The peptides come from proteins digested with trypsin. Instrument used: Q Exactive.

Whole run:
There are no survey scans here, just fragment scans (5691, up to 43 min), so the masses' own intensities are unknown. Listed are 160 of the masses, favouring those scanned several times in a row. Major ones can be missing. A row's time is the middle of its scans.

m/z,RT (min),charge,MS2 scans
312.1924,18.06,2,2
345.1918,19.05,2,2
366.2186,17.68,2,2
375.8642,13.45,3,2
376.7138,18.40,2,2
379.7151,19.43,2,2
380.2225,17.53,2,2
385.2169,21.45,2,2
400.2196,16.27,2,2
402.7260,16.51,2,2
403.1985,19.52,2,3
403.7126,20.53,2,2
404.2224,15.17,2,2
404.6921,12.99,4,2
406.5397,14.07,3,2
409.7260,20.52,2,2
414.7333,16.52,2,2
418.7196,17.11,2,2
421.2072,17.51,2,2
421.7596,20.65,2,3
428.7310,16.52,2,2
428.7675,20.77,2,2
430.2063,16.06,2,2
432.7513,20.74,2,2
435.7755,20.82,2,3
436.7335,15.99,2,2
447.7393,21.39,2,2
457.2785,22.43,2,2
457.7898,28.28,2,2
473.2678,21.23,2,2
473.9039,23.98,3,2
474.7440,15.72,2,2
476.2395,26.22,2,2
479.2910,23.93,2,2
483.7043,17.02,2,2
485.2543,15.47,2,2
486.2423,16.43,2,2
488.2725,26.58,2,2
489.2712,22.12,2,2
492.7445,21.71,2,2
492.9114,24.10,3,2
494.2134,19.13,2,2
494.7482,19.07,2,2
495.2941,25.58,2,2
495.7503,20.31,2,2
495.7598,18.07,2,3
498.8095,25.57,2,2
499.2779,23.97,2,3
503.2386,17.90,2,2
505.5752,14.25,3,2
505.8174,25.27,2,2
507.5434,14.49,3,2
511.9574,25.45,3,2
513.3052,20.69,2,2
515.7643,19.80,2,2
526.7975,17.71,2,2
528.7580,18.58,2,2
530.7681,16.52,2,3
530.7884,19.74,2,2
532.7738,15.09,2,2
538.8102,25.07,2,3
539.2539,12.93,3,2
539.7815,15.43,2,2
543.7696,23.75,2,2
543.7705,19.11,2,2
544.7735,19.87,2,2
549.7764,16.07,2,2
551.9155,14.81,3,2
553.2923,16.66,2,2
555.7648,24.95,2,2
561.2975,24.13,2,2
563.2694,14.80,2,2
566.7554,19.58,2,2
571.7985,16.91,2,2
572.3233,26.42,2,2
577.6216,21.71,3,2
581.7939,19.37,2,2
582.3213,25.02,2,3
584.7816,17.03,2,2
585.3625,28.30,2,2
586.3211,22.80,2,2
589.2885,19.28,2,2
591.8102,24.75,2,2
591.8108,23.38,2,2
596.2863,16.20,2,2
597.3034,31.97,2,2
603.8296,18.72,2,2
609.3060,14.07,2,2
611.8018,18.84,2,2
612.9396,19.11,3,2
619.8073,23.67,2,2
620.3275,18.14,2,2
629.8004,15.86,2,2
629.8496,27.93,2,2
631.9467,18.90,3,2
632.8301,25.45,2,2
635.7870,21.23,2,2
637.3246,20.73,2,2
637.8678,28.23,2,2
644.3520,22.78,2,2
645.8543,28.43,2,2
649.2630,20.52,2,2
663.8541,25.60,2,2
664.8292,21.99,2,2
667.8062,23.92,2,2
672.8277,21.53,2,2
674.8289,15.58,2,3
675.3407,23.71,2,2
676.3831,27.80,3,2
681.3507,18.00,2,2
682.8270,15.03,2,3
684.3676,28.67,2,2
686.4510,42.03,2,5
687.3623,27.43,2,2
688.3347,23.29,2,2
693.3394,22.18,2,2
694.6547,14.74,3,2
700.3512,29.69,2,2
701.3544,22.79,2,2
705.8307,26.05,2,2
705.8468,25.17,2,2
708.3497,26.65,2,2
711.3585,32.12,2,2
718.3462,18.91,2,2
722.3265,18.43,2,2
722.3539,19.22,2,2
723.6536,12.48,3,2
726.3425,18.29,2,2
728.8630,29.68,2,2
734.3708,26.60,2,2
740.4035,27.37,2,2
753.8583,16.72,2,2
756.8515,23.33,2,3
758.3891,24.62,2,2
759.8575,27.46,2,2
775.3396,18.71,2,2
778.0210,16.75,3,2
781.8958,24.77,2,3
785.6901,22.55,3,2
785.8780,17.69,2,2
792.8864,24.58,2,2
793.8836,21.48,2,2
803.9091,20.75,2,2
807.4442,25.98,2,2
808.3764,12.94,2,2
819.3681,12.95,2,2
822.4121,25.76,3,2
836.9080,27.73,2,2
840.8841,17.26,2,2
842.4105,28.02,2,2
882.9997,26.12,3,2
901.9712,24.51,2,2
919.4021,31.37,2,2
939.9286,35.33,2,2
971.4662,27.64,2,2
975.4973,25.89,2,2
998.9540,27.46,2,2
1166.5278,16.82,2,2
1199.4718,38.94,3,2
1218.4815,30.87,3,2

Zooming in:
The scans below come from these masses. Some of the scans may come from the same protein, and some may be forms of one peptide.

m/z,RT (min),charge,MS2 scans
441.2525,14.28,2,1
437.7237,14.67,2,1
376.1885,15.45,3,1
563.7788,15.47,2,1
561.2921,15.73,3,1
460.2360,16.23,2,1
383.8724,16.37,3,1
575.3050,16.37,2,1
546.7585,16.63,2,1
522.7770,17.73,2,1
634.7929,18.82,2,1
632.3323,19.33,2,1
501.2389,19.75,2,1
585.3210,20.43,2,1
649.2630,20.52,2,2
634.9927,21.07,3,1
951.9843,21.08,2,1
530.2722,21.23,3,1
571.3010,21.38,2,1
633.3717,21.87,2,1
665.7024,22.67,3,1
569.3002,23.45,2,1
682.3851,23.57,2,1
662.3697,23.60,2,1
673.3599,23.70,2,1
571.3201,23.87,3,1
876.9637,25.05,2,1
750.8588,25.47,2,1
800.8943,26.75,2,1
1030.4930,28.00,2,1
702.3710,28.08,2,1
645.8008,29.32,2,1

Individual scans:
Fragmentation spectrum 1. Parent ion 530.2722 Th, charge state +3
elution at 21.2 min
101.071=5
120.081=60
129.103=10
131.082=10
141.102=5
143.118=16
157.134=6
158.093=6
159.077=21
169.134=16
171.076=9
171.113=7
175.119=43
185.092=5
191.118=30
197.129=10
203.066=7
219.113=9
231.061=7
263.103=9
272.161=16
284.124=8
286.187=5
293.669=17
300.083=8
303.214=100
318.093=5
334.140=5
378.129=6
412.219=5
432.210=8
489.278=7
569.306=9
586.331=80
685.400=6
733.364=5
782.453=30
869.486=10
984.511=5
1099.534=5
Peptide call: TGIAFDDSPVPADKR
Confidence: secure, 99%
Ion assignments: y1 at 175.119, y2 at 303.214, y4 at 489.278, y5 at 586.331, y5^2 at 293.669, y6 at 685.400, y7 at 782.453, y8 at 869.486, y9 at 984.511, y10 at 1099.534, b2 at 159.077, b3 at 272.161, y1-NH3 at 158.093, y2-NH3 at 286.187, y5-NH3 at 569.306, a2 at 131.082, int. GI-CO at 143.118, int. PV-CO at 169.134, int. GI at 171.113, int. SP at 185.092, int. AF-CO at 191.118, int. PV at 197.129, int. DS at 203.066, int. AF at 219.113, int. DD at 231.061, int. FD at 263.103, int. PAD at 284.124, int. DDS-H2O at 300.083, int. DDS at 318.093, int. AFD at 334.140, int. FDD at 378.129, int. PADK at 412.219, imm(F) at 120.081

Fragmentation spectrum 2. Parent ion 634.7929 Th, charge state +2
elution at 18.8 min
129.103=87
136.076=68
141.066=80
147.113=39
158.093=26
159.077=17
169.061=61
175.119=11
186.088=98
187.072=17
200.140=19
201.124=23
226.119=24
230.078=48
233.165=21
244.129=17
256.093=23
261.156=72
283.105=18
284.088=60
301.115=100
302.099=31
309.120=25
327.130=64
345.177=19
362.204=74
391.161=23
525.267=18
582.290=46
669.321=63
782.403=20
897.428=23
Peptide call: ANDADLSGYTNK
Confidence: secure, 99%
Ion assignments: y1 at 147.113, y2 at 261.156, y3 at 362.204, y4 at 525.267, y5 at 582.290, y6 at 669.321, y7 at 782.403, y8 at 897.428, b2 at 186.088, b3 at 301.115, y1-H2O at 129.103, y2-NH3 at 244.129, y3-NH3 at 345.177, b2-NH3 at 169.061, b3-H2O at 283.105, b3-NH3 at 284.088, a2 at 158.093, int. DA-CO at 159.077, int. DA at 187.072, int. LS at 201.124, int. ND at 230.078, int. DAD at 302.099, imm(Y) at 136.076

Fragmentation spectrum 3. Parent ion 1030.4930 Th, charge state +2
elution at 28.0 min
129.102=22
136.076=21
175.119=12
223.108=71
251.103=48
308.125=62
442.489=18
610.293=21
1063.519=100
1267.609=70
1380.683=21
Peptide call: SYGVDGTLGFPINEYNSAR
Confidence: probable, 90%
Ion assignments: y1 at 175.119, y5 at 610.293, y9 at 1063.519, y11 at 1267.609, y12 at 1380.683, b2 at 251.103, b3 at 308.125, a2 at 223.108, imm(Y) at 136.076

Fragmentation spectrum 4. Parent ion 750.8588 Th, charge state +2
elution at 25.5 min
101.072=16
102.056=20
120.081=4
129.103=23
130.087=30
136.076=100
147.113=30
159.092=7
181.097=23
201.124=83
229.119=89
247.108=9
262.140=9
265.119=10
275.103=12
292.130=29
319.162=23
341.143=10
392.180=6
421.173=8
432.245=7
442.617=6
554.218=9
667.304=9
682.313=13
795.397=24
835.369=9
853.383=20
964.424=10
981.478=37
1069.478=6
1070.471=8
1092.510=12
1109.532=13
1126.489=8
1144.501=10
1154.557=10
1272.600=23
Peptide call: not identified

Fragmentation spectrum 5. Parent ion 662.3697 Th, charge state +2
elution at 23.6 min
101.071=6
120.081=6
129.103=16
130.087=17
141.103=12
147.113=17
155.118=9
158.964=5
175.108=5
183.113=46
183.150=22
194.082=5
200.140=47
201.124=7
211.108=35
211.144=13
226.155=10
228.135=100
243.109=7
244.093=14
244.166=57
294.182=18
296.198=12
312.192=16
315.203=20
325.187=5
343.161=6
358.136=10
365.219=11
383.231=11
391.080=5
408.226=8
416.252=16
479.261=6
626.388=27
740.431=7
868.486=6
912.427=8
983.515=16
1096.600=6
Peptide call: LNIDQNPLTAPK
Confidence: secure, 99%
Ion assignments: y1 at 147.113, y2 at 244.166, y3 at 315.203, y4 at 416.252, y6 at 626.388, y7 at 740.431, y8 at 868.486, y9 at 983.515, y10 at 1096.600, b2 at 228.135, y1-H2O at 129.103, y1-NH3 at 130.087, y2-H2O at 226.155, b2-NH3 at 211.108, a2 at 200.140, int. PL-CO at 183.150, int. PL at 211.144, int. QN at 243.109, int. DQ at 244.093, int. PLT-H2O at 294.182, int. PLT at 312.192, int. NPL at 325.187, int. NID at 343.161, int. DQN at 358.136, int. PLTA at 383.231, imm(Q) at 101.071

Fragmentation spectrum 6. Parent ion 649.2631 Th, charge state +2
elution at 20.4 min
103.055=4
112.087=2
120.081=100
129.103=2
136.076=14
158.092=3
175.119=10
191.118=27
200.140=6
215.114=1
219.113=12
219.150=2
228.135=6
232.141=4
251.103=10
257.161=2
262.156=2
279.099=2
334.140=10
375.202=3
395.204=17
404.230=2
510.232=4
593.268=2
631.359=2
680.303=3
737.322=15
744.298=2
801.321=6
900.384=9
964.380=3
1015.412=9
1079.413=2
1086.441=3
Peptide call: FADYGSM(+15.99)DYGR
Confidence: secure, 99%
Ion assignments: y1 at 175.119, y2 at 232.141, y3 at 395.204, y4 at 510.232, y6 at 744.298, y7 at 801.321, y8 at 964.380, y9 at 1079.413, b2 at 219.113, b3 at 334.140, y1-NH3 at 158.092, y2-NH3 at 215.114, y5-CH4SO at 593.268, y6-CH4SO at 680.303, y7-CH4SO at 737.322, y8-CH4SO at 900.384, y9-CH4SO at 1015.412, a2 at 191.118, int. DY-CO at 251.103, int. DY at 279.099, imm(R-NH3) at 112.087, imm(F) at 120.081, imm(Y) at 136.076

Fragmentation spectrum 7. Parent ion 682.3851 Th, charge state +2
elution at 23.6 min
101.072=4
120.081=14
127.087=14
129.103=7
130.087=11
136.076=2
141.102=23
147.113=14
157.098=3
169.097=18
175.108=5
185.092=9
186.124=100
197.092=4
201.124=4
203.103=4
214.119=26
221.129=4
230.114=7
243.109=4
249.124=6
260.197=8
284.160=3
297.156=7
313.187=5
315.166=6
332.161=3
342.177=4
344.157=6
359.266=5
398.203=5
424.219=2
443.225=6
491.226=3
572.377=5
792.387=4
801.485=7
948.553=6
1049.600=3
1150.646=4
Peptide call: NVTTFTQNVVIK
Confidence: secure, 99%
Ion assignments: y1 at 147.113, y2 at 260.197, y3 at 359.266, y5 at 572.377, y7 at 801.485, y8 at 948.553, y9 at 1049.600, y10 at 1150.646, b2 at 214.119, b3 at 315.166, b7 at 792.387, y1-H2O at 129.103, y1-NH3 at 130.087, b2-NH3 at 197.092, b3-H2O at 297.156, b4-H2O at 398.203, a2 at 186.124, int. TT-CO at 175.108, int. TT-H2O at 185.092, int. VT at 201.124, int. TT at 203.103, int. TF-CO at 221.129, int. TQ at 230.114, int. QN at 243.109, int. TF at 249.124, int. NVV at 313.187, int. QNV at 342.177, int. TQN at 344.157, int. TQNV at 443.225, int. FTQN at 491.226, imm(Q) at 101.072, imm(F) at 120.081

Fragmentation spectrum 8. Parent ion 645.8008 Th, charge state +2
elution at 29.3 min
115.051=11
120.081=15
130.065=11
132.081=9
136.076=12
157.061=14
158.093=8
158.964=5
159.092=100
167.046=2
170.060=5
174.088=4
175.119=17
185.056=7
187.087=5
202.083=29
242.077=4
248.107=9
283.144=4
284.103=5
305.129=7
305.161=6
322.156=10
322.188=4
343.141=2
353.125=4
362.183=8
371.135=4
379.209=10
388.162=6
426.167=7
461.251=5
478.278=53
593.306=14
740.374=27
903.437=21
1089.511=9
Peptide call: SNWYFDVGFR
Confidence: secure, 99%
Ion assignments: y1 at 175.119, y2 at 322.188, y3 at 379.209, y4 at 478.278, y5 at 593.306, y6 at 740.374, y7 at 903.437, y8 at 1089.511, b2 at 202.083, b3 at 388.162, y1-NH3 at 158.093, y2-NH3 at 305.161, y3-NH3 at 362.183, y4-NH3 at 461.251, b2-NH3 at 185.056, b3-NH3 at 371.135, a2 at 174.088, int. YFD at 426.167, imm(F) at 120.081, imm(Y) at 136.076, imm(W) at 159.092

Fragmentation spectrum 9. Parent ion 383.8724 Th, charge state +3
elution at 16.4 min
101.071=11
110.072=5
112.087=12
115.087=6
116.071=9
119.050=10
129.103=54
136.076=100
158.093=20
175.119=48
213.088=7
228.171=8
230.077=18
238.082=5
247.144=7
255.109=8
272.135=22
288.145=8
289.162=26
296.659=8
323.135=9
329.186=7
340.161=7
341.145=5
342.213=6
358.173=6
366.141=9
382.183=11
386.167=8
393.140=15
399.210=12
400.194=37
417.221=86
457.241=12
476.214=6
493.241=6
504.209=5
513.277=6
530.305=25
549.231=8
Peptide call: VKNDYLQNR
Confidence: secure, 98%
Ion assignments: y1 at 175.119, y2 at 289.162, y3 at 417.221, y4 at 530.305, b2 at 228.171, b3 at 342.213, b4 at 457.241, y1-NH3 at 158.093, y2-NH3 at 272.135, y3-H2O at 399.210, y3-NH3 at 400.194, y4-NH3 at 513.277, int. ND at 230.077, int. KND at 358.173, int. NDY at 393.140, imm(Q) at 101.071, imm(R-NH3) at 112.087, imm(Y) at 136.076

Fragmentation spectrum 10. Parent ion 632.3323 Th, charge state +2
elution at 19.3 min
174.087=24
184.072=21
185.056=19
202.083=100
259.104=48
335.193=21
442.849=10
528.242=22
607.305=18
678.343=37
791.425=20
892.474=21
Peptide call: NSGLTLASNATSK
Confidence: secure, 99%
Ion assignments: y3 at 335.193, y6 at 607.305, y7 at 678.343, y8 at 791.425, y9 at 892.474, b2 at 202.083, b3 at 259.104, b2-H2O at 184.072, b2-NH3 at 185.056, a2 at 174.087

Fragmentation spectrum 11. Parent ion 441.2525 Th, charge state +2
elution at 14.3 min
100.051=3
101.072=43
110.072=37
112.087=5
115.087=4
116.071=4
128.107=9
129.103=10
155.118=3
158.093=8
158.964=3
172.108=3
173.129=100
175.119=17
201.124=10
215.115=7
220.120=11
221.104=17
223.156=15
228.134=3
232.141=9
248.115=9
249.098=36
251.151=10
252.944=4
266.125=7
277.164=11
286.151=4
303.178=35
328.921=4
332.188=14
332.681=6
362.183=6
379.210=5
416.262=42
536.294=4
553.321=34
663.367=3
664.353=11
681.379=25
Peptide call: TVQHIAGR
Confidence: secure, 99%
Ion assignments: y1 at 175.119, y2 at 232.141, y3 at 303.178, y4 at 416.262, y5 at 553.321, y5^2 at 277.164, y6 at 681.379, b2 at 201.124, y1-NH3 at 158.093, y2-NH3 at 215.115, y3-NH3 at 286.151, y5-NH3 at 536.294, y6-NH3 at 664.353, y6-NH3^2 at 332.681, a2 at 173.129, int. HI-CO at 223.156, int. VQ at 228.134, int. HI at 251.151, int. QH at 266.125, int. QHI at 379.210, imm(Q) at 101.072, imm(H) at 110.072, imm(R-NH3) at 112.087

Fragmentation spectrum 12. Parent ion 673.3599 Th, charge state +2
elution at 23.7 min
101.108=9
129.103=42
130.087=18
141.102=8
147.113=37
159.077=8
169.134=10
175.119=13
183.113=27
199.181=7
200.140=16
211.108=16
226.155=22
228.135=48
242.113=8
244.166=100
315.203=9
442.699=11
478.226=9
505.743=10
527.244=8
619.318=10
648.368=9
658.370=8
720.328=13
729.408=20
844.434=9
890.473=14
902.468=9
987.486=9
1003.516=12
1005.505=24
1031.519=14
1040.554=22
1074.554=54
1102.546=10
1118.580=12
Against scan 5, this peptide measures about 21.98 Da heavier. Shared peaks include scan 5's b2, y1, y2 and y3. Moved by the same mass: scan 5's y9 to 1005.505, y10 to 1118.580.
Peptide call: LNIDQNPLTAPK with a sodium ion in place of a proton (+21.982 Da) (unlocalised)
Confidence: probable, 90%
Ion assignments: y1 at 147.113, y2 at 244.166, y3 at 315.203, y9 at 1005.505, y10 at 1118.580, b2 at 228.135, b4 at 478.226, b6 at 720.328, b9 at 1031.519, b10 at 1102.546, y1-H2O at 129.103, y1-NH3 at 130.087, y2-H2O at 226.155, y9-H2O at 987.486, b2-NH3 at 211.108, a2 at 200.140, a9 at 1003.516, a10 at 1074.554, imm(K) at 101.108

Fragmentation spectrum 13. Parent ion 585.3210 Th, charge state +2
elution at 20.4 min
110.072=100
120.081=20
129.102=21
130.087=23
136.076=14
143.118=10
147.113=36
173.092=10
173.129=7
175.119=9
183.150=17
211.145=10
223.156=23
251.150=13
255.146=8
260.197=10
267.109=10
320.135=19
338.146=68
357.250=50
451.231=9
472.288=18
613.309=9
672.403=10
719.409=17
Peptide call: AEHIAGSFPLK
Confidence: secure, 99%
Ion assignments: y1 at 147.113, y2 at 260.197, y3 at 357.250, y7 at 719.409, b3 at 338.146, b4 at 451.231, y1-H2O at 129.102, y1-NH3 at 130.087, b3-H2O at 320.135, a2 at 173.092, int. PL-CO at 183.150, int. PL at 211.145, int. HI-CO at 223.156, int. HI at 251.150, int. EH at 267.109, imm(H) at 110.072, imm(F) at 120.081

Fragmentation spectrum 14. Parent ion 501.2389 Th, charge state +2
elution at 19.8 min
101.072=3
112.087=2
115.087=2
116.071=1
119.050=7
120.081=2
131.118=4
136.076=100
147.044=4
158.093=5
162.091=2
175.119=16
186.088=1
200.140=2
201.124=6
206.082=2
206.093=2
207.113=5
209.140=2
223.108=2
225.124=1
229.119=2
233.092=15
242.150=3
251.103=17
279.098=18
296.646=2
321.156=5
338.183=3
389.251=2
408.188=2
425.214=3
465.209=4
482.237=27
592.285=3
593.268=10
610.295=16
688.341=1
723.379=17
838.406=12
Peptide call: YDLQGSYR
Confidence: secure, 99%
Ion assignments: y1 at 175.119, y2 at 338.183, y3 at 425.214, y4 at 482.237, y5 at 610.295, y6 at 723.379, y7 at 838.406, b2 at 279.098, y1-NH3 at 158.093, y2-NH3 at 321.156, y3-NH3 at 408.188, y4-NH3 at 465.209, y5-H2O at 592.285, y5-NH3 at 593.268, y5-H2O^2 at 296.646, a2 at 251.103, int. QG at 186.088, int. DL-CO at 201.124, int. DL at 229.119, int. LQ at 242.150, imm(Q) at 101.072, imm(R-NH3) at 112.087, imm(Y) at 136.076

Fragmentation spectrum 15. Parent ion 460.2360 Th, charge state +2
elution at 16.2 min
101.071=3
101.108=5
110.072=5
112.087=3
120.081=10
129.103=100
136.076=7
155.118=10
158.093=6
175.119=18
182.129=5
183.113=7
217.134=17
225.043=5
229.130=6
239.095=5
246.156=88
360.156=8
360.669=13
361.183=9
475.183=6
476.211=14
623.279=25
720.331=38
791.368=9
Peptide call: KAPFDDAR
Confidence: secure, 99%
Ion assignments: y1 at 175.119, y2 at 246.156, y3 at 361.183, y4 at 476.211, y5 at 623.279, y6 at 720.331, y6^2 at 360.669, y7 at 791.368, y1-NH3 at 158.093, y2-NH3 at 229.130, b2-H2O at 182.129, b2-NH3 at 183.113, a1 at 101.108, int. PFD at 360.156, int. PFDD at 475.183, imm(R-NH3) at 112.087, imm(F) at 120.081

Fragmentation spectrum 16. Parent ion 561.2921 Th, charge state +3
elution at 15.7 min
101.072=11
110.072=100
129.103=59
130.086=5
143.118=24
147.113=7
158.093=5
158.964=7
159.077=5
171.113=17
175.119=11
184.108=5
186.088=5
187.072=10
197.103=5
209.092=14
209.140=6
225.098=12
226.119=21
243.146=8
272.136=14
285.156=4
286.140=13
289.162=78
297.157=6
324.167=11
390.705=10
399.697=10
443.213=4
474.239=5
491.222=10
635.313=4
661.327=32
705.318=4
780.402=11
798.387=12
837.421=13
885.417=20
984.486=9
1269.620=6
Peptide call: VANKGEVVSHVASDNR
Confidence: secure, 99%
Ion assignments: y1 at 175.119, y2 at 289.162, y4 at 491.222, y6 at 661.327, y7 at 798.387, y7^2 at 399.697, y8 at 885.417, y8^2 at 443.213, y9 at 984.486, y12 at 1269.620, y12^2 at 635.313, b2 at 171.113, b3 at 285.156, y1-NH3 at 158.093, y2-NH3 at 272.136, a2 at 143.118, int. AS at 159.077, int. AN at 186.088, int. GE at 187.072, int. SH-CO at 197.103, int. SH at 225.098, int. NK at 243.146, int. GEV at 286.140, int. VSH at 324.167, imm(H) at 110.072

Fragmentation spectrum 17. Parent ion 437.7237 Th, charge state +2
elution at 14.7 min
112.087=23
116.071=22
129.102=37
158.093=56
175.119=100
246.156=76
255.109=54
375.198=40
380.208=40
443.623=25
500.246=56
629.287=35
Peptide call: DRLDEAR
Confidence: favoured, 80%
Ion assignments: y1 at 175.119, y2 at 246.156, y3 at 375.198, y6^2 at 380.208, b4 at 500.246, b5 at 629.287, y1-NH3 at 158.093, b2-NH3 at 255.109, imm(R-NH3) at 112.087

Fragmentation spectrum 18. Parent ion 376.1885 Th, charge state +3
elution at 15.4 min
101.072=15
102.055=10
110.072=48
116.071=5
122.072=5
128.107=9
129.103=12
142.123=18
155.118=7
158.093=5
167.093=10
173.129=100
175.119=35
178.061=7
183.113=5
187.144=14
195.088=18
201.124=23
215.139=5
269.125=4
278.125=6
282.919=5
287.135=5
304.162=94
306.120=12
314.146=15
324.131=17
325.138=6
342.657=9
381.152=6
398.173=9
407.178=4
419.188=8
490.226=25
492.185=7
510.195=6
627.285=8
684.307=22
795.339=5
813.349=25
Peptide call: ITVEGHADER
Confidence: secure, 99%
Ion assignments: y1 at 175.119, y2 at 304.162, y3 at 419.188, y4 at 490.226, y5 at 627.285, y5^2 at 314.146, y6 at 684.307, y6^2 at 342.657, y7 at 813.349, y7^2 at 407.178, b2 at 215.139, y1-NH3 at 158.093, y2-NH3 at 287.135, y7-H2O at 795.339, y7-H2O^2 at 398.173, a2 at 187.144, int. GH-CO at 167.093, int. TV-CO at 173.129, int. TV-H2O at 183.113, int. GH at 195.088, int. TV at 201.124, int. EGH-H2O at 306.120, int. EGH at 324.131, int. GHAD at 381.152, imm(E) at 102.055, imm(H) at 110.072

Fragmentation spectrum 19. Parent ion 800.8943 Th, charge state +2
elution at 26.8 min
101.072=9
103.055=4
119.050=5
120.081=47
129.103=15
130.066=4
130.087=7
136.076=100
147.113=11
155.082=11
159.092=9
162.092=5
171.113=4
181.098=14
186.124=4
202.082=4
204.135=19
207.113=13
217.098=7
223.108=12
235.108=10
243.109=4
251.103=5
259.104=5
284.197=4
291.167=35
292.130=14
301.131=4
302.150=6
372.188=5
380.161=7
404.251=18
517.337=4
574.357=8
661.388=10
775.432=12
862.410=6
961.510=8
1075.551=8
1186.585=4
Peptide call: FSYQNWNSGLLSGK
Confidence: secure, 99%
Ion assignments: y1 at 147.113, y2 at 204.135, y3 at 291.167, y4 at 404.251, y5 at 517.337, y6 at 574.357, y7 at 661.388, y8 at 775.432, y9 at 961.510, y10 at 1075.551, b2 at 235.108, y1-H2O at 129.103, y1-NH3 at 130.087, y2-H2O at 186.124, y11-NH3 at 1186.585, b2-H2O at 217.098, b3-H2O at 380.161, a2 at 207.113, int. GL at 171.113, int. NS at 202.082, int. SY-CO at 223.108, int. QN at 243.109, int. SY at 251.103, int. NSG at 259.104, int. GLL at 284.197, int. YQ at 292.130, int. NW at 301.131, int. NSGL at 372.188, imm(Q) at 101.072, imm(F) at 120.081, imm(Y) at 136.076, imm(W) at 159.092

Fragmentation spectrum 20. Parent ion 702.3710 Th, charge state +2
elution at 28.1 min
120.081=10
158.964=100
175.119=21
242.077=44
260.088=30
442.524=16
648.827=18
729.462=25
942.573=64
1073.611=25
Peptide call: GSDAMGGVINIITR
Confidence: probable, 90%
Ion assignments: y1 at 175.119, y6 at 729.462, y9 at 942.573, y10 at 1073.611, b3 at 260.088, b3-H2O at 242.077

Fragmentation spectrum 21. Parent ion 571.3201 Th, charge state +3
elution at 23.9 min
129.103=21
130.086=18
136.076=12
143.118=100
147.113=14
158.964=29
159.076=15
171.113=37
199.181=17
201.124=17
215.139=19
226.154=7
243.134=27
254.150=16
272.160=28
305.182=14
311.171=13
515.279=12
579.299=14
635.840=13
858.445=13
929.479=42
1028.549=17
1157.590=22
Peptide call: GLTGLIEVANARPDGTK
Confidence: secure, 99%
Ion assignments: y1 at 147.113, y3 at 305.182, y8 at 858.445, y9 at 929.479, y10 at 1028.549, y11 at 1157.590, y11^2 at 579.299, y12^2 at 635.840, b2 at 171.113, b3 at 272.160, y1-H2O at 129.103, y1-NH3 at 130.086, b3-H2O at 254.150, b4-H2O at 311.171, a2 at 143.118, int. TG at 159.076, int. LT at 215.139, int. IE at 243.134

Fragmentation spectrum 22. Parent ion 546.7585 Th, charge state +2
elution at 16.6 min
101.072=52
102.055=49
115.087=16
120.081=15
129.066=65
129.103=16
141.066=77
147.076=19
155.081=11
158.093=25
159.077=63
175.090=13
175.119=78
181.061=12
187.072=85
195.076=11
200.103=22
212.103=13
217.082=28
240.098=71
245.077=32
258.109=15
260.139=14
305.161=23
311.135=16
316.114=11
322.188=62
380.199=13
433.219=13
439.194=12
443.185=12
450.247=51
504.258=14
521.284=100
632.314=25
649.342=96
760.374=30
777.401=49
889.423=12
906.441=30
Peptide call: ADEQQAQFR
Confidence: secure, 99%
Ion assignments: y1 at 175.119, y2 at 322.188, y3 at 450.247, y4 at 521.284, y5 at 649.342, y6 at 777.401, y7 at 906.441, b2 at 187.072, b3 at 316.114, y1-NH3 at 158.093, y2-NH3 at 305.161, y3-NH3 at 433.219, y4-NH3 at 504.258, y5-NH3 at 632.314, y6-NH3 at 760.374, y7-NH3 at 889.423, a2 at 159.077, int. QA at 200.103, int. DE-CO at 217.082, int. EQ-H2O at 240.098, int. DE at 245.077, int. EQ at 258.109, imm(Q) at 101.072, imm(E) at 102.055, imm(F) at 120.081

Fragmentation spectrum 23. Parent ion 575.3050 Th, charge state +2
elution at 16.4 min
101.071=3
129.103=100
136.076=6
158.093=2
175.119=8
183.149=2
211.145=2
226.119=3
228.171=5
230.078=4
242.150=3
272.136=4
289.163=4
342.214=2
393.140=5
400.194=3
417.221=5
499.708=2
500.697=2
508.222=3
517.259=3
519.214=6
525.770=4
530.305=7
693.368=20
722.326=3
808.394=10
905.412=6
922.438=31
Same neutral mass as scan 9, at another charge and at about the same time. Recurring here: that scan's b2, b3, y1, y2, y3 and y4.
Peptide call: VKNDYLQNR
Confidence: secure, 99%
Ion assignments: y1 at 175.119, y2 at 289.163, y3 at 417.221, y4 at 530.305, y5 at 693.368, y6 at 808.394, y7 at 922.438, y8^2 at 525.770, b2 at 228.171, b3 at 342.214, y1-NH3 at 158.093, y2-NH3 at 272.136, y3-NH3 at 400.194, y7-NH3 at 905.412, y8-NH3^2 at 517.259, b2-NH3 at 211.145, int. ND at 230.078, int. LQ at 242.150, int. NDY at 393.140, imm(Q) at 101.071, imm(Y) at 136.076

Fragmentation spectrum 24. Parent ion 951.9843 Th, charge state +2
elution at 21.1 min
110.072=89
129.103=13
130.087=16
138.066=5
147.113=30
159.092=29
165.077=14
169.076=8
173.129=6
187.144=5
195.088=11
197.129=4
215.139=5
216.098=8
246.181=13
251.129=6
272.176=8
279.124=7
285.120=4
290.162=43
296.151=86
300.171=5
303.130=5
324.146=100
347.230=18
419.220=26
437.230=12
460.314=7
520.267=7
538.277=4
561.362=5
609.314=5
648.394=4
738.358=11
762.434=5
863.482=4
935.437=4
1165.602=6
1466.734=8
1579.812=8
Peptide call: HWLTAESQSTNSTITVK
Confidence: secure, 99%
Ion assignments: y1 at 147.113, y2 at 246.181, y3 at 347.230, y4 at 460.314, y5 at 561.362, y6 at 648.394, y7 at 762.434, y8 at 863.482, y11 at 1165.602, y14 at 1466.734, y15 at 1579.812, b2 at 324.146, b3 at 437.230, b4 at 538.277, b5 at 609.314, b6 at 738.358, y1-H2O at 129.103, y1-NH3 at 130.087, b3-H2O at 419.220, b4-H2O at 520.267, b8-H2O at 935.437, a2 at 296.151, int. LT-CO at 187.144, int. LT-H2O at 197.129, int. LT at 215.139, int. SQ at 216.098, int. WL-CO at 272.176, int. SQS-H2O at 285.120, int. WL at 300.171, int. SQS at 303.130, imm(H) at 110.072, imm(W) at 159.092

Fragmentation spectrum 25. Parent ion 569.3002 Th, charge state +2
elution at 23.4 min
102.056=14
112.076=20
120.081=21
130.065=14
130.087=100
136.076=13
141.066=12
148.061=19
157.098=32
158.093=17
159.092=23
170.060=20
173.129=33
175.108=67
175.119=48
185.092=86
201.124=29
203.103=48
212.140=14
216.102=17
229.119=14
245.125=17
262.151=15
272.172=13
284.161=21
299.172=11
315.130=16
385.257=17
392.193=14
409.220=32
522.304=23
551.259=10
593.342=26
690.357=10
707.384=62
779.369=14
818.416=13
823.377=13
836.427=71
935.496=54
Peptide call: TTVENALFSR
Confidence: secure, 99%
Ion assignments: y1 at 175.119, y2 at 262.151, y3 at 409.220, y4 at 522.304, y5 at 593.342, y6 at 707.384, y7 at 836.427, y8 at 935.496, b2 at 203.103, y1-NH3 at 158.093, y2-NH3 at 245.125, y3-NH3 at 392.193, y6-NH3 at 690.357, y7-H2O at 818.416, b2-H2O at 185.092, b3-H2O at 284.161, a2 at 175.108, int. TV-CO at 173.129, int. TV at 201.124, int. VE at 229.119, int. NAL at 299.172, int. ENA at 315.130, imm(E) at 102.056, imm(F) at 120.081

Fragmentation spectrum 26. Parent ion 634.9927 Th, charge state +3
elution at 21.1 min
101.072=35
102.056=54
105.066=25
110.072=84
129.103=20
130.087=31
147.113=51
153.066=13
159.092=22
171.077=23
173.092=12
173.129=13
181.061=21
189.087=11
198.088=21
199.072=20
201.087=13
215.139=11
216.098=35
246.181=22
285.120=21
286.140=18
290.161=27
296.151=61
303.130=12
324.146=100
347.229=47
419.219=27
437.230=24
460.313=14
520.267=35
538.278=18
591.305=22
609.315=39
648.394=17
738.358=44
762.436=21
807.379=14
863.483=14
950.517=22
Same neutral mass as scan 24, at another charge and at about the same time. Shared peaks include that scan's b6, y1, y2, y3, y4, y6, y7 and y8.
Peptide call: HWLTAESQSTNSTITVK
Confidence: secure, 99%
Ion assignments: y1 at 147.113, y2 at 246.181, y3 at 347.229, y4 at 460.313, y6 at 648.394, y7 at 762.436, y8 at 863.483, y9 at 950.517, b2 at 324.146, b3 at 437.230, b4 at 538.278, b5 at 609.315, b6 at 738.358, y1-H2O at 129.103, y1-NH3 at 130.087, b3-H2O at 419.219, b4-H2O at 520.267, b5-H2O at 591.305, b7-H2O at 807.379, a2 at 296.151, int. ST-H2O at 171.077, int. TA at 173.092, int. ST at 189.087, int. SQ-H2O at 198.088, int. AE at 201.087, int. LT at 215.139, int. SQ at 216.098, int. SQS-H2O at 285.120, int. SQS at 303.130, imm(Q) at 101.072, imm(E) at 102.056, imm(H) at 110.072, imm(W) at 159.092

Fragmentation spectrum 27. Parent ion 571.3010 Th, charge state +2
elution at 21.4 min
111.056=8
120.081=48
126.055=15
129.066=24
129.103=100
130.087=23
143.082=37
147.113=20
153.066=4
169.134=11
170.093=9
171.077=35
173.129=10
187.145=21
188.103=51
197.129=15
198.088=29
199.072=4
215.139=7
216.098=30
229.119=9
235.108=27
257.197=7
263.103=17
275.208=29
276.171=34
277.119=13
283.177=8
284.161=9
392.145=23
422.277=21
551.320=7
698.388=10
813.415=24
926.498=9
Peptide call: NTIDFEFKK
Confidence: secure, 99%
Ion assignments: y1 at 147.113, y2 at 275.208, y3 at 422.277, y4 at 551.320, y5 at 698.388, y6 at 813.415, y7 at 926.498, b2 at 216.098, y1-H2O at 129.103, y1-NH3 at 130.087, y2-H2O at 257.197, b2-H2O at 198.088, b2-NH3 at 199.072, a2 at 188.103, int. TI-CO at 187.145, int. TI-H2O at 197.129, int. TI at 215.139, int. ID at 229.119, int. DF-CO at 235.108, int. DF at 263.103, int. FK at 276.171, int. FE at 277.119, int. DFE at 392.145, imm(F) at 120.081

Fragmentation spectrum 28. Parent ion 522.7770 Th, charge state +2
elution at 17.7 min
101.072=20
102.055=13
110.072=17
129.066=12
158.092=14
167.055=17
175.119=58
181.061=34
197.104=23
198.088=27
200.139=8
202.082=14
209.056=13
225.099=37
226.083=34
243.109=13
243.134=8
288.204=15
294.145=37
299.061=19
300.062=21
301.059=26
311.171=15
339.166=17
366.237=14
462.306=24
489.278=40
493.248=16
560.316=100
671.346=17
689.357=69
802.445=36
Peptide call: QNLEASNIR
Confidence: secure, 99%
Ion assignments: y1 at 175.119, y2 at 288.204, y4 at 489.278, y5 at 560.316, y6 at 689.357, y7 at 802.445, b2 at 243.109, y1-NH3 at 158.092, y6-H2O at 671.346, b2-H2O at 225.099, b2-NH3 at 226.083, b3-NH3 at 339.166, a1 at 101.072, int. SN at 202.082, int. LE at 243.134, imm(E) at 102.055

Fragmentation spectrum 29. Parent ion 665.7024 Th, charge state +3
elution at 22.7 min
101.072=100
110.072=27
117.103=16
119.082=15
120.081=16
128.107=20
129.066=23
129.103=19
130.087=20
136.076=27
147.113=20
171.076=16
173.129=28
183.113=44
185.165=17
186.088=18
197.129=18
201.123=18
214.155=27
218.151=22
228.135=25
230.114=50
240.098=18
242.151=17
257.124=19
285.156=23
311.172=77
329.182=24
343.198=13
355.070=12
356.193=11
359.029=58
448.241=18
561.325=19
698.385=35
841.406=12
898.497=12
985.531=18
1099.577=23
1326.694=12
Peptide call: VTQIVQGAVNSTVHLETAK
Confidence: secure, 99%
Ion assignments: y1 at 147.113, y2 at 218.151, y4 at 448.241, y5 at 561.325, y6 at 698.385, y8 at 898.497, y9 at 985.531, y10 at 1099.577, y13 at 1326.694, b2 at 201.123, b3 at 329.182, y1-H2O at 129.103, y1-NH3 at 130.087, b2-H2O at 183.113, b3-H2O at 311.172, a2 at 173.129, int. GA at 129.066, int. QG at 186.088, int. QI-CO at 214.155, int. VQ at 228.135, int. TQ at 230.114, int. QI at 242.151, int. QGA at 257.124, int. VQG at 285.156, int. TQI at 343.198, int. VQGA at 356.193, imm(Q) at 101.072, imm(H) at 110.072

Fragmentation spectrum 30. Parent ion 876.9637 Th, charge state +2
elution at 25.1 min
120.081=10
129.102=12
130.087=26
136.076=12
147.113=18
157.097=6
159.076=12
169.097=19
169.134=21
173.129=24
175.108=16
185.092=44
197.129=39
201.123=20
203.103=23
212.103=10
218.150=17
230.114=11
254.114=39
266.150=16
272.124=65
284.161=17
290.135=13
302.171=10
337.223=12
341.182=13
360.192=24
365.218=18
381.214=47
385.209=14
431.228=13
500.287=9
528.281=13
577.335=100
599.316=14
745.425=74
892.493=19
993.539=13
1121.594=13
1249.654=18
Peptide call: TTSLTGAGATFPAPVYAK
Confidence: secure, 99%
Ion assignments: y1 at 147.113, y2 at 218.150, y3 at 381.214, y5 at 577.335, y7 at 745.425, y8 at 892.493, y9 at 993.539, y11 at 1121.594, y13 at 1249.654, b2 at 203.103, b3 at 290.135, y1-H2O at 129.102, y1-NH3 at 130.087, y2-NH3 at 201.123, b2-H2O at 185.092, b3-H2O at 272.124, b4-H2O at 385.209, a2 at 175.108, int. TG at 159.076, int. PA at 169.097, int. PV-CO at 169.134, int. PV at 197.129, int. TGA-H2O at 212.103, int. TGA at 230.114, int. PAP at 266.150, int. TSL-H2O at 284.161, int. TSL at 302.171, int. PVY at 360.192, int. PAPV at 365.218, int. APVY at 431.228, int. PAPVY at 528.281, int. PAPVYA at 599.316, imm(F) at 120.081, imm(Y) at 136.076

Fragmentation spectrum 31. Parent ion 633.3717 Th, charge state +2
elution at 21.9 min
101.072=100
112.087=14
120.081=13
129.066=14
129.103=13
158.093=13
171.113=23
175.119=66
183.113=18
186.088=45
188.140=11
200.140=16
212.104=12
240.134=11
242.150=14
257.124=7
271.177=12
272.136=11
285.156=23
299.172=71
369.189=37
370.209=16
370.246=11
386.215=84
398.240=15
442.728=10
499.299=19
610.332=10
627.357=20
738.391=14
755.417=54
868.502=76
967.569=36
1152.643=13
Peptide call: IGQVLQQIPNR
Confidence: secure, 99%
Ion assignments: y1 at 175.119, y3 at 386.215, y4 at 499.299, y5 at 627.357, y6 at 755.417, y7 at 868.502, y8 at 967.569, y10 at 1152.643, b2 at 171.113, b3 at 299.172, b4 at 398.240, y1-NH3 at 158.093, y2-NH3 at 272.136, y3-NH3 at 369.189, y5-NH3 at 610.332, y6-NH3 at 738.391, a3 at 271.177, a4 at 370.246, int. GQ at 186.088, int. PN at 212.104, int. LQ at 242.150, int. QQ at 257.124, int. GQV at 285.156, int. LQQ at 370.209, imm(Q) at 101.072, imm(R-NH3) at 112.087

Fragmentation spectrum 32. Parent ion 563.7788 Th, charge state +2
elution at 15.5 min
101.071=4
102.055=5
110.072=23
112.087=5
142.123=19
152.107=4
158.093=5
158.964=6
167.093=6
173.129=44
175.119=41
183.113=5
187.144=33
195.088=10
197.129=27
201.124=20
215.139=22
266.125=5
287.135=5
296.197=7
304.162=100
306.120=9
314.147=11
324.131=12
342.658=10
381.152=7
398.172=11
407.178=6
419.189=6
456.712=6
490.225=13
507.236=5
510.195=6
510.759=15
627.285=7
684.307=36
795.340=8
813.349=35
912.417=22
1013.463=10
Same neutral mass as scan 18, at another charge and at about the same time. The peaks in common include that scan's y3, y4, y5, y5^2, y6, y6^2, y7 and y7^2.
Peptide call: ITVEGHADER
Confidence: secure, 99%
Ion assignments: y1 at 175.119, y2 at 304.162, y3 at 419.189, y4 at 490.225, y5 at 627.285, y5^2 at 314.147, y6 at 684.307, y6^2 at 342.658, y7 at 813.349, y7^2 at 407.178, y8 at 912.417, y8^2 at 456.712, y9 at 1013.463, y9^2 at 507.236, b2 at 215.139, y1-NH3 at 158.093, y2-NH3 at 287.135, y7-H2O at 795.340, y7-H2O^2 at 398.172, b2-H2O at 197.129, b3-H2O at 296.197, a2 at 187.144, int. GH-CO at 167.093, int. TV-CO at 173.129, int. TV-H2O at 183.113, int. GH at 195.088, int. TV at 201.124, int. GHA at 266.125, int. EGH-H2O at 306.120, int. EGH at 324.131, int. GHAD at 381.152, imm(E) at 102.055, imm(H) at 110.072, imm(R-NH3) at 112.087

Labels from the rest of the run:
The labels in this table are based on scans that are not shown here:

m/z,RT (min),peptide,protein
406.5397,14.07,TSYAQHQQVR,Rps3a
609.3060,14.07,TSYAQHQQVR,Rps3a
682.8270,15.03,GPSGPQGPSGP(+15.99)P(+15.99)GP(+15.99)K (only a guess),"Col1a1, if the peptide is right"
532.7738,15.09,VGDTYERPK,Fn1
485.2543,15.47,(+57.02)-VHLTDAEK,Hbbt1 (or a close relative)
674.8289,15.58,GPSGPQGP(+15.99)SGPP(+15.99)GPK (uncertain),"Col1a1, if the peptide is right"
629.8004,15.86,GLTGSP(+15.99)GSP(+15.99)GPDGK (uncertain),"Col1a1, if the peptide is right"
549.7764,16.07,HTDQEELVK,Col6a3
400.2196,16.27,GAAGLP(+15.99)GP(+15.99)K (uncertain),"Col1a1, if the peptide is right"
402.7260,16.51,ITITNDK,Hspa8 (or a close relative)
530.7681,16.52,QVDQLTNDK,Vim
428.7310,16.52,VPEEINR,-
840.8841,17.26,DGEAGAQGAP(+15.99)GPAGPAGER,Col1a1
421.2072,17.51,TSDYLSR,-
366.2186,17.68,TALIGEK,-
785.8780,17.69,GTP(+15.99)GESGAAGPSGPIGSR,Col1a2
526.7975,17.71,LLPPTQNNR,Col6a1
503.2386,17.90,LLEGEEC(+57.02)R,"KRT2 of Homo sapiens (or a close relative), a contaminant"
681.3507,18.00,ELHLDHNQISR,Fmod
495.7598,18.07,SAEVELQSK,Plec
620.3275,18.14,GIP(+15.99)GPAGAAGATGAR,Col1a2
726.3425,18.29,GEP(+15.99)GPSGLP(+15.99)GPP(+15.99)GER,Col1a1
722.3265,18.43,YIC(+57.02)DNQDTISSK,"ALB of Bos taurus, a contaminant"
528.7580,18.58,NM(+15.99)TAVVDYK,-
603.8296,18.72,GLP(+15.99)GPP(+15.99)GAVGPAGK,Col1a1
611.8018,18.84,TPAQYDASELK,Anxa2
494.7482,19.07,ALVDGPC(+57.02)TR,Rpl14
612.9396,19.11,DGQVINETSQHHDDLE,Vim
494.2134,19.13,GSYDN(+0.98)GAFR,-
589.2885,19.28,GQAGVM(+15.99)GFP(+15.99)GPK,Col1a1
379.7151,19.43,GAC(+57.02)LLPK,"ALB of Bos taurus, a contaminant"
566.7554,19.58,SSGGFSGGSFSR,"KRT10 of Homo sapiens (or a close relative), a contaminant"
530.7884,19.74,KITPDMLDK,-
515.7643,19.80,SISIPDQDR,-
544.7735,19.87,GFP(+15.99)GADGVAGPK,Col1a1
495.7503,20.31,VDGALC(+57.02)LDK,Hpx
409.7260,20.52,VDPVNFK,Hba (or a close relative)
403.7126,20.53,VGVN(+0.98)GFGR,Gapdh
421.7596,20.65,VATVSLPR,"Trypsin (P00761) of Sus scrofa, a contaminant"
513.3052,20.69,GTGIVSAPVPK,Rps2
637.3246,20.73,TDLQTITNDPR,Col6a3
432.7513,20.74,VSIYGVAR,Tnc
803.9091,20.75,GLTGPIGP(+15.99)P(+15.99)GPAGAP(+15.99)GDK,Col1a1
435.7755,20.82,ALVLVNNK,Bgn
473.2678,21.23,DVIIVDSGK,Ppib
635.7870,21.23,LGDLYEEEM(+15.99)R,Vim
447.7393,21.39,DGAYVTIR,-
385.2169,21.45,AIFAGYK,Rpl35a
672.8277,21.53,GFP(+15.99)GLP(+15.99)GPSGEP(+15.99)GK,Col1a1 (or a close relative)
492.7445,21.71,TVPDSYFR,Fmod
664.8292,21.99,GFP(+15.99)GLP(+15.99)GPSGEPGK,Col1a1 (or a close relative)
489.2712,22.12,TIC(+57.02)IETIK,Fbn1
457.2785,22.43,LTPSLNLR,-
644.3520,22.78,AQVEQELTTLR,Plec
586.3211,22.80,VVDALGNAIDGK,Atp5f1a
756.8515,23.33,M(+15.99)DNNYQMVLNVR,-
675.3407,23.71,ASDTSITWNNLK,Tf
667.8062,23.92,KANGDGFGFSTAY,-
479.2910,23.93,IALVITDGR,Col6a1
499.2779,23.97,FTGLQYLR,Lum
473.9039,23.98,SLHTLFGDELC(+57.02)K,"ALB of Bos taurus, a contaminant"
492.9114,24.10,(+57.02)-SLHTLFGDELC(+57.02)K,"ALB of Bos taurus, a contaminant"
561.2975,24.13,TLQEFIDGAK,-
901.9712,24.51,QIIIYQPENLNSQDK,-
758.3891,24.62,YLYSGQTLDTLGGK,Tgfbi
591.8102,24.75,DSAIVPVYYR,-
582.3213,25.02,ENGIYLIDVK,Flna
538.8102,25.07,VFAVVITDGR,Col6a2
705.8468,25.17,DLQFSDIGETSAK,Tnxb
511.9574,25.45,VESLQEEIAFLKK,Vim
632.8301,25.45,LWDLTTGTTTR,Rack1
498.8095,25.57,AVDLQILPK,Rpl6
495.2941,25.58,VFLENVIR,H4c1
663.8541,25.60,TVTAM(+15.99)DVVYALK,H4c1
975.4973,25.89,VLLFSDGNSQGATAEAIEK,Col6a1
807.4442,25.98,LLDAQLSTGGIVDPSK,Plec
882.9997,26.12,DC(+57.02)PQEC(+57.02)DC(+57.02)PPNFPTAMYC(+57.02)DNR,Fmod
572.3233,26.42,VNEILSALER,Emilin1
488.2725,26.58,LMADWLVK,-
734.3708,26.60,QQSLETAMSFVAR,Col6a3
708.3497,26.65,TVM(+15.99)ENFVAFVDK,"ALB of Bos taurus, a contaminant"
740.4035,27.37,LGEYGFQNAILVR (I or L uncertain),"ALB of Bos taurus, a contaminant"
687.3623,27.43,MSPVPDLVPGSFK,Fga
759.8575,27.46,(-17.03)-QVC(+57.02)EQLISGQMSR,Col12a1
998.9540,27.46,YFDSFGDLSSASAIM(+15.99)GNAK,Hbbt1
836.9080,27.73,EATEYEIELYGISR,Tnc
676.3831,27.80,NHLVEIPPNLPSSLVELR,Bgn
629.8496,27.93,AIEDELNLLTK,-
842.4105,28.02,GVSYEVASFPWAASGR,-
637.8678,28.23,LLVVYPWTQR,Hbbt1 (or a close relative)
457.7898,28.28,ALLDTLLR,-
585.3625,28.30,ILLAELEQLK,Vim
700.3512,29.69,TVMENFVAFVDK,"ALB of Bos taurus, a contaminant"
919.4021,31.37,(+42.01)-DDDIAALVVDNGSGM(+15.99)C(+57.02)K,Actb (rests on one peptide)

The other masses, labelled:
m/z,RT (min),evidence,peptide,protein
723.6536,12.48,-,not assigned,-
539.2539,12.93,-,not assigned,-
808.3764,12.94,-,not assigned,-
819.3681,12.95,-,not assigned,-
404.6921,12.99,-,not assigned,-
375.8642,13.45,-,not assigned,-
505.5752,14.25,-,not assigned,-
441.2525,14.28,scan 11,TVQHIAGR,-
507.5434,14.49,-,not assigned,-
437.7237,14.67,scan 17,DRLDEAR (uncertain),-
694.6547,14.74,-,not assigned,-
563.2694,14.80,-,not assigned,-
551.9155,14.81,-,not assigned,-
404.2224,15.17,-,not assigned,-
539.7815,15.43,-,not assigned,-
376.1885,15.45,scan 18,ITVEGHADER,-
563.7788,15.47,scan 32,ITVEGHADER,-
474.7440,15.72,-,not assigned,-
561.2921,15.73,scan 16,VANKGEVVSHVASDNR,-
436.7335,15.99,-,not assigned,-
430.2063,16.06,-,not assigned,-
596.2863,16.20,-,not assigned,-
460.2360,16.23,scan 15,KAPFDDAR,-
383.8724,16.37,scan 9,VKNDYLQNR,-
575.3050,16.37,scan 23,VKNDYLQNR,-
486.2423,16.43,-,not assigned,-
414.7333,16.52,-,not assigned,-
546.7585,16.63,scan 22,ADEQQAQFR,-
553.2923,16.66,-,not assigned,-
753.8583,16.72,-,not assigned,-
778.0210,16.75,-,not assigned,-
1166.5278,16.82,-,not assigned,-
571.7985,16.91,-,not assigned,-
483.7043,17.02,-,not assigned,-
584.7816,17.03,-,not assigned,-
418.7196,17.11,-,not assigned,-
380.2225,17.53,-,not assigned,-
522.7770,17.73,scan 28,QNLEASNIR,-
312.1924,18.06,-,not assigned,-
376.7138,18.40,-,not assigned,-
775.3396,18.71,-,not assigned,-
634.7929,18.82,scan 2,ANDADLSGYTNK,-
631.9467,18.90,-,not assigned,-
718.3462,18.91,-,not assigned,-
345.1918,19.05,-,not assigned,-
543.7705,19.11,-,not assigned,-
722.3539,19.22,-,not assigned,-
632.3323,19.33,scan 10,NSGLTLASNATSK,-
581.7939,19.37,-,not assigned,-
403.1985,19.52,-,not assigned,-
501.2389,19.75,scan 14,YDLQGSYR,-
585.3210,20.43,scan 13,AEHIAGSFPLK,-
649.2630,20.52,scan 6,FADYGSM(+15.99)DYGR,-
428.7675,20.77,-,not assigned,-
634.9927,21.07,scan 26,HWLTAESQSTNSTITVK,-
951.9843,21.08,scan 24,HWLTAESQSTNSTITVK,-
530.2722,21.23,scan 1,TGIAFDDSPVPADKR,-
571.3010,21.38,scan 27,NTIDFEFKK,-
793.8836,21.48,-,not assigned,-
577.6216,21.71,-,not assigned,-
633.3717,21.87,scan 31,IGQVLQQIPNR,-
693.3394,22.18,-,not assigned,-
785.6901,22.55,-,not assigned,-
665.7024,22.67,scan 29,VTQIVQGAVNSTVHLETAK,-
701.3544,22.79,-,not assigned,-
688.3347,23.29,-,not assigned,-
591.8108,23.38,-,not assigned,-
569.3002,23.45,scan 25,TTVENALFSR,-
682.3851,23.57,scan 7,NVTTFTQNVVIK,-
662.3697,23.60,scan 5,LNIDQNPLTAPK,-
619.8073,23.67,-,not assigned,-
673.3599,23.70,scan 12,LNIDQNPLTAPK with a sodium ion in place of a proton (+21.982 Da); the site is not settled,-
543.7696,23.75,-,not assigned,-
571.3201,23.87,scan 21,GLTGLIEVANARPDGTK,-
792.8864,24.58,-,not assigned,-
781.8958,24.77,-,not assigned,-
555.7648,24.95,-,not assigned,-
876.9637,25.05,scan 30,TTSLTGAGATFPAPVYAK,-
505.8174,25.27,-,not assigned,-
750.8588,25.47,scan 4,not assigned,-
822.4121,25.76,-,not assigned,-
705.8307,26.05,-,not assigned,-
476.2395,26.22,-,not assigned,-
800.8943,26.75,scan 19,FSYQNWNSGLLSGK,-
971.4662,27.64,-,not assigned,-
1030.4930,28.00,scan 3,SYGVDGTLGFPINEYNSAR,-
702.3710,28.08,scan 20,GSDAMGGVINIITR,-
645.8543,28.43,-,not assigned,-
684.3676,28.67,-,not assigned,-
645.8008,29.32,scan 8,SNWYFDVGFR,-
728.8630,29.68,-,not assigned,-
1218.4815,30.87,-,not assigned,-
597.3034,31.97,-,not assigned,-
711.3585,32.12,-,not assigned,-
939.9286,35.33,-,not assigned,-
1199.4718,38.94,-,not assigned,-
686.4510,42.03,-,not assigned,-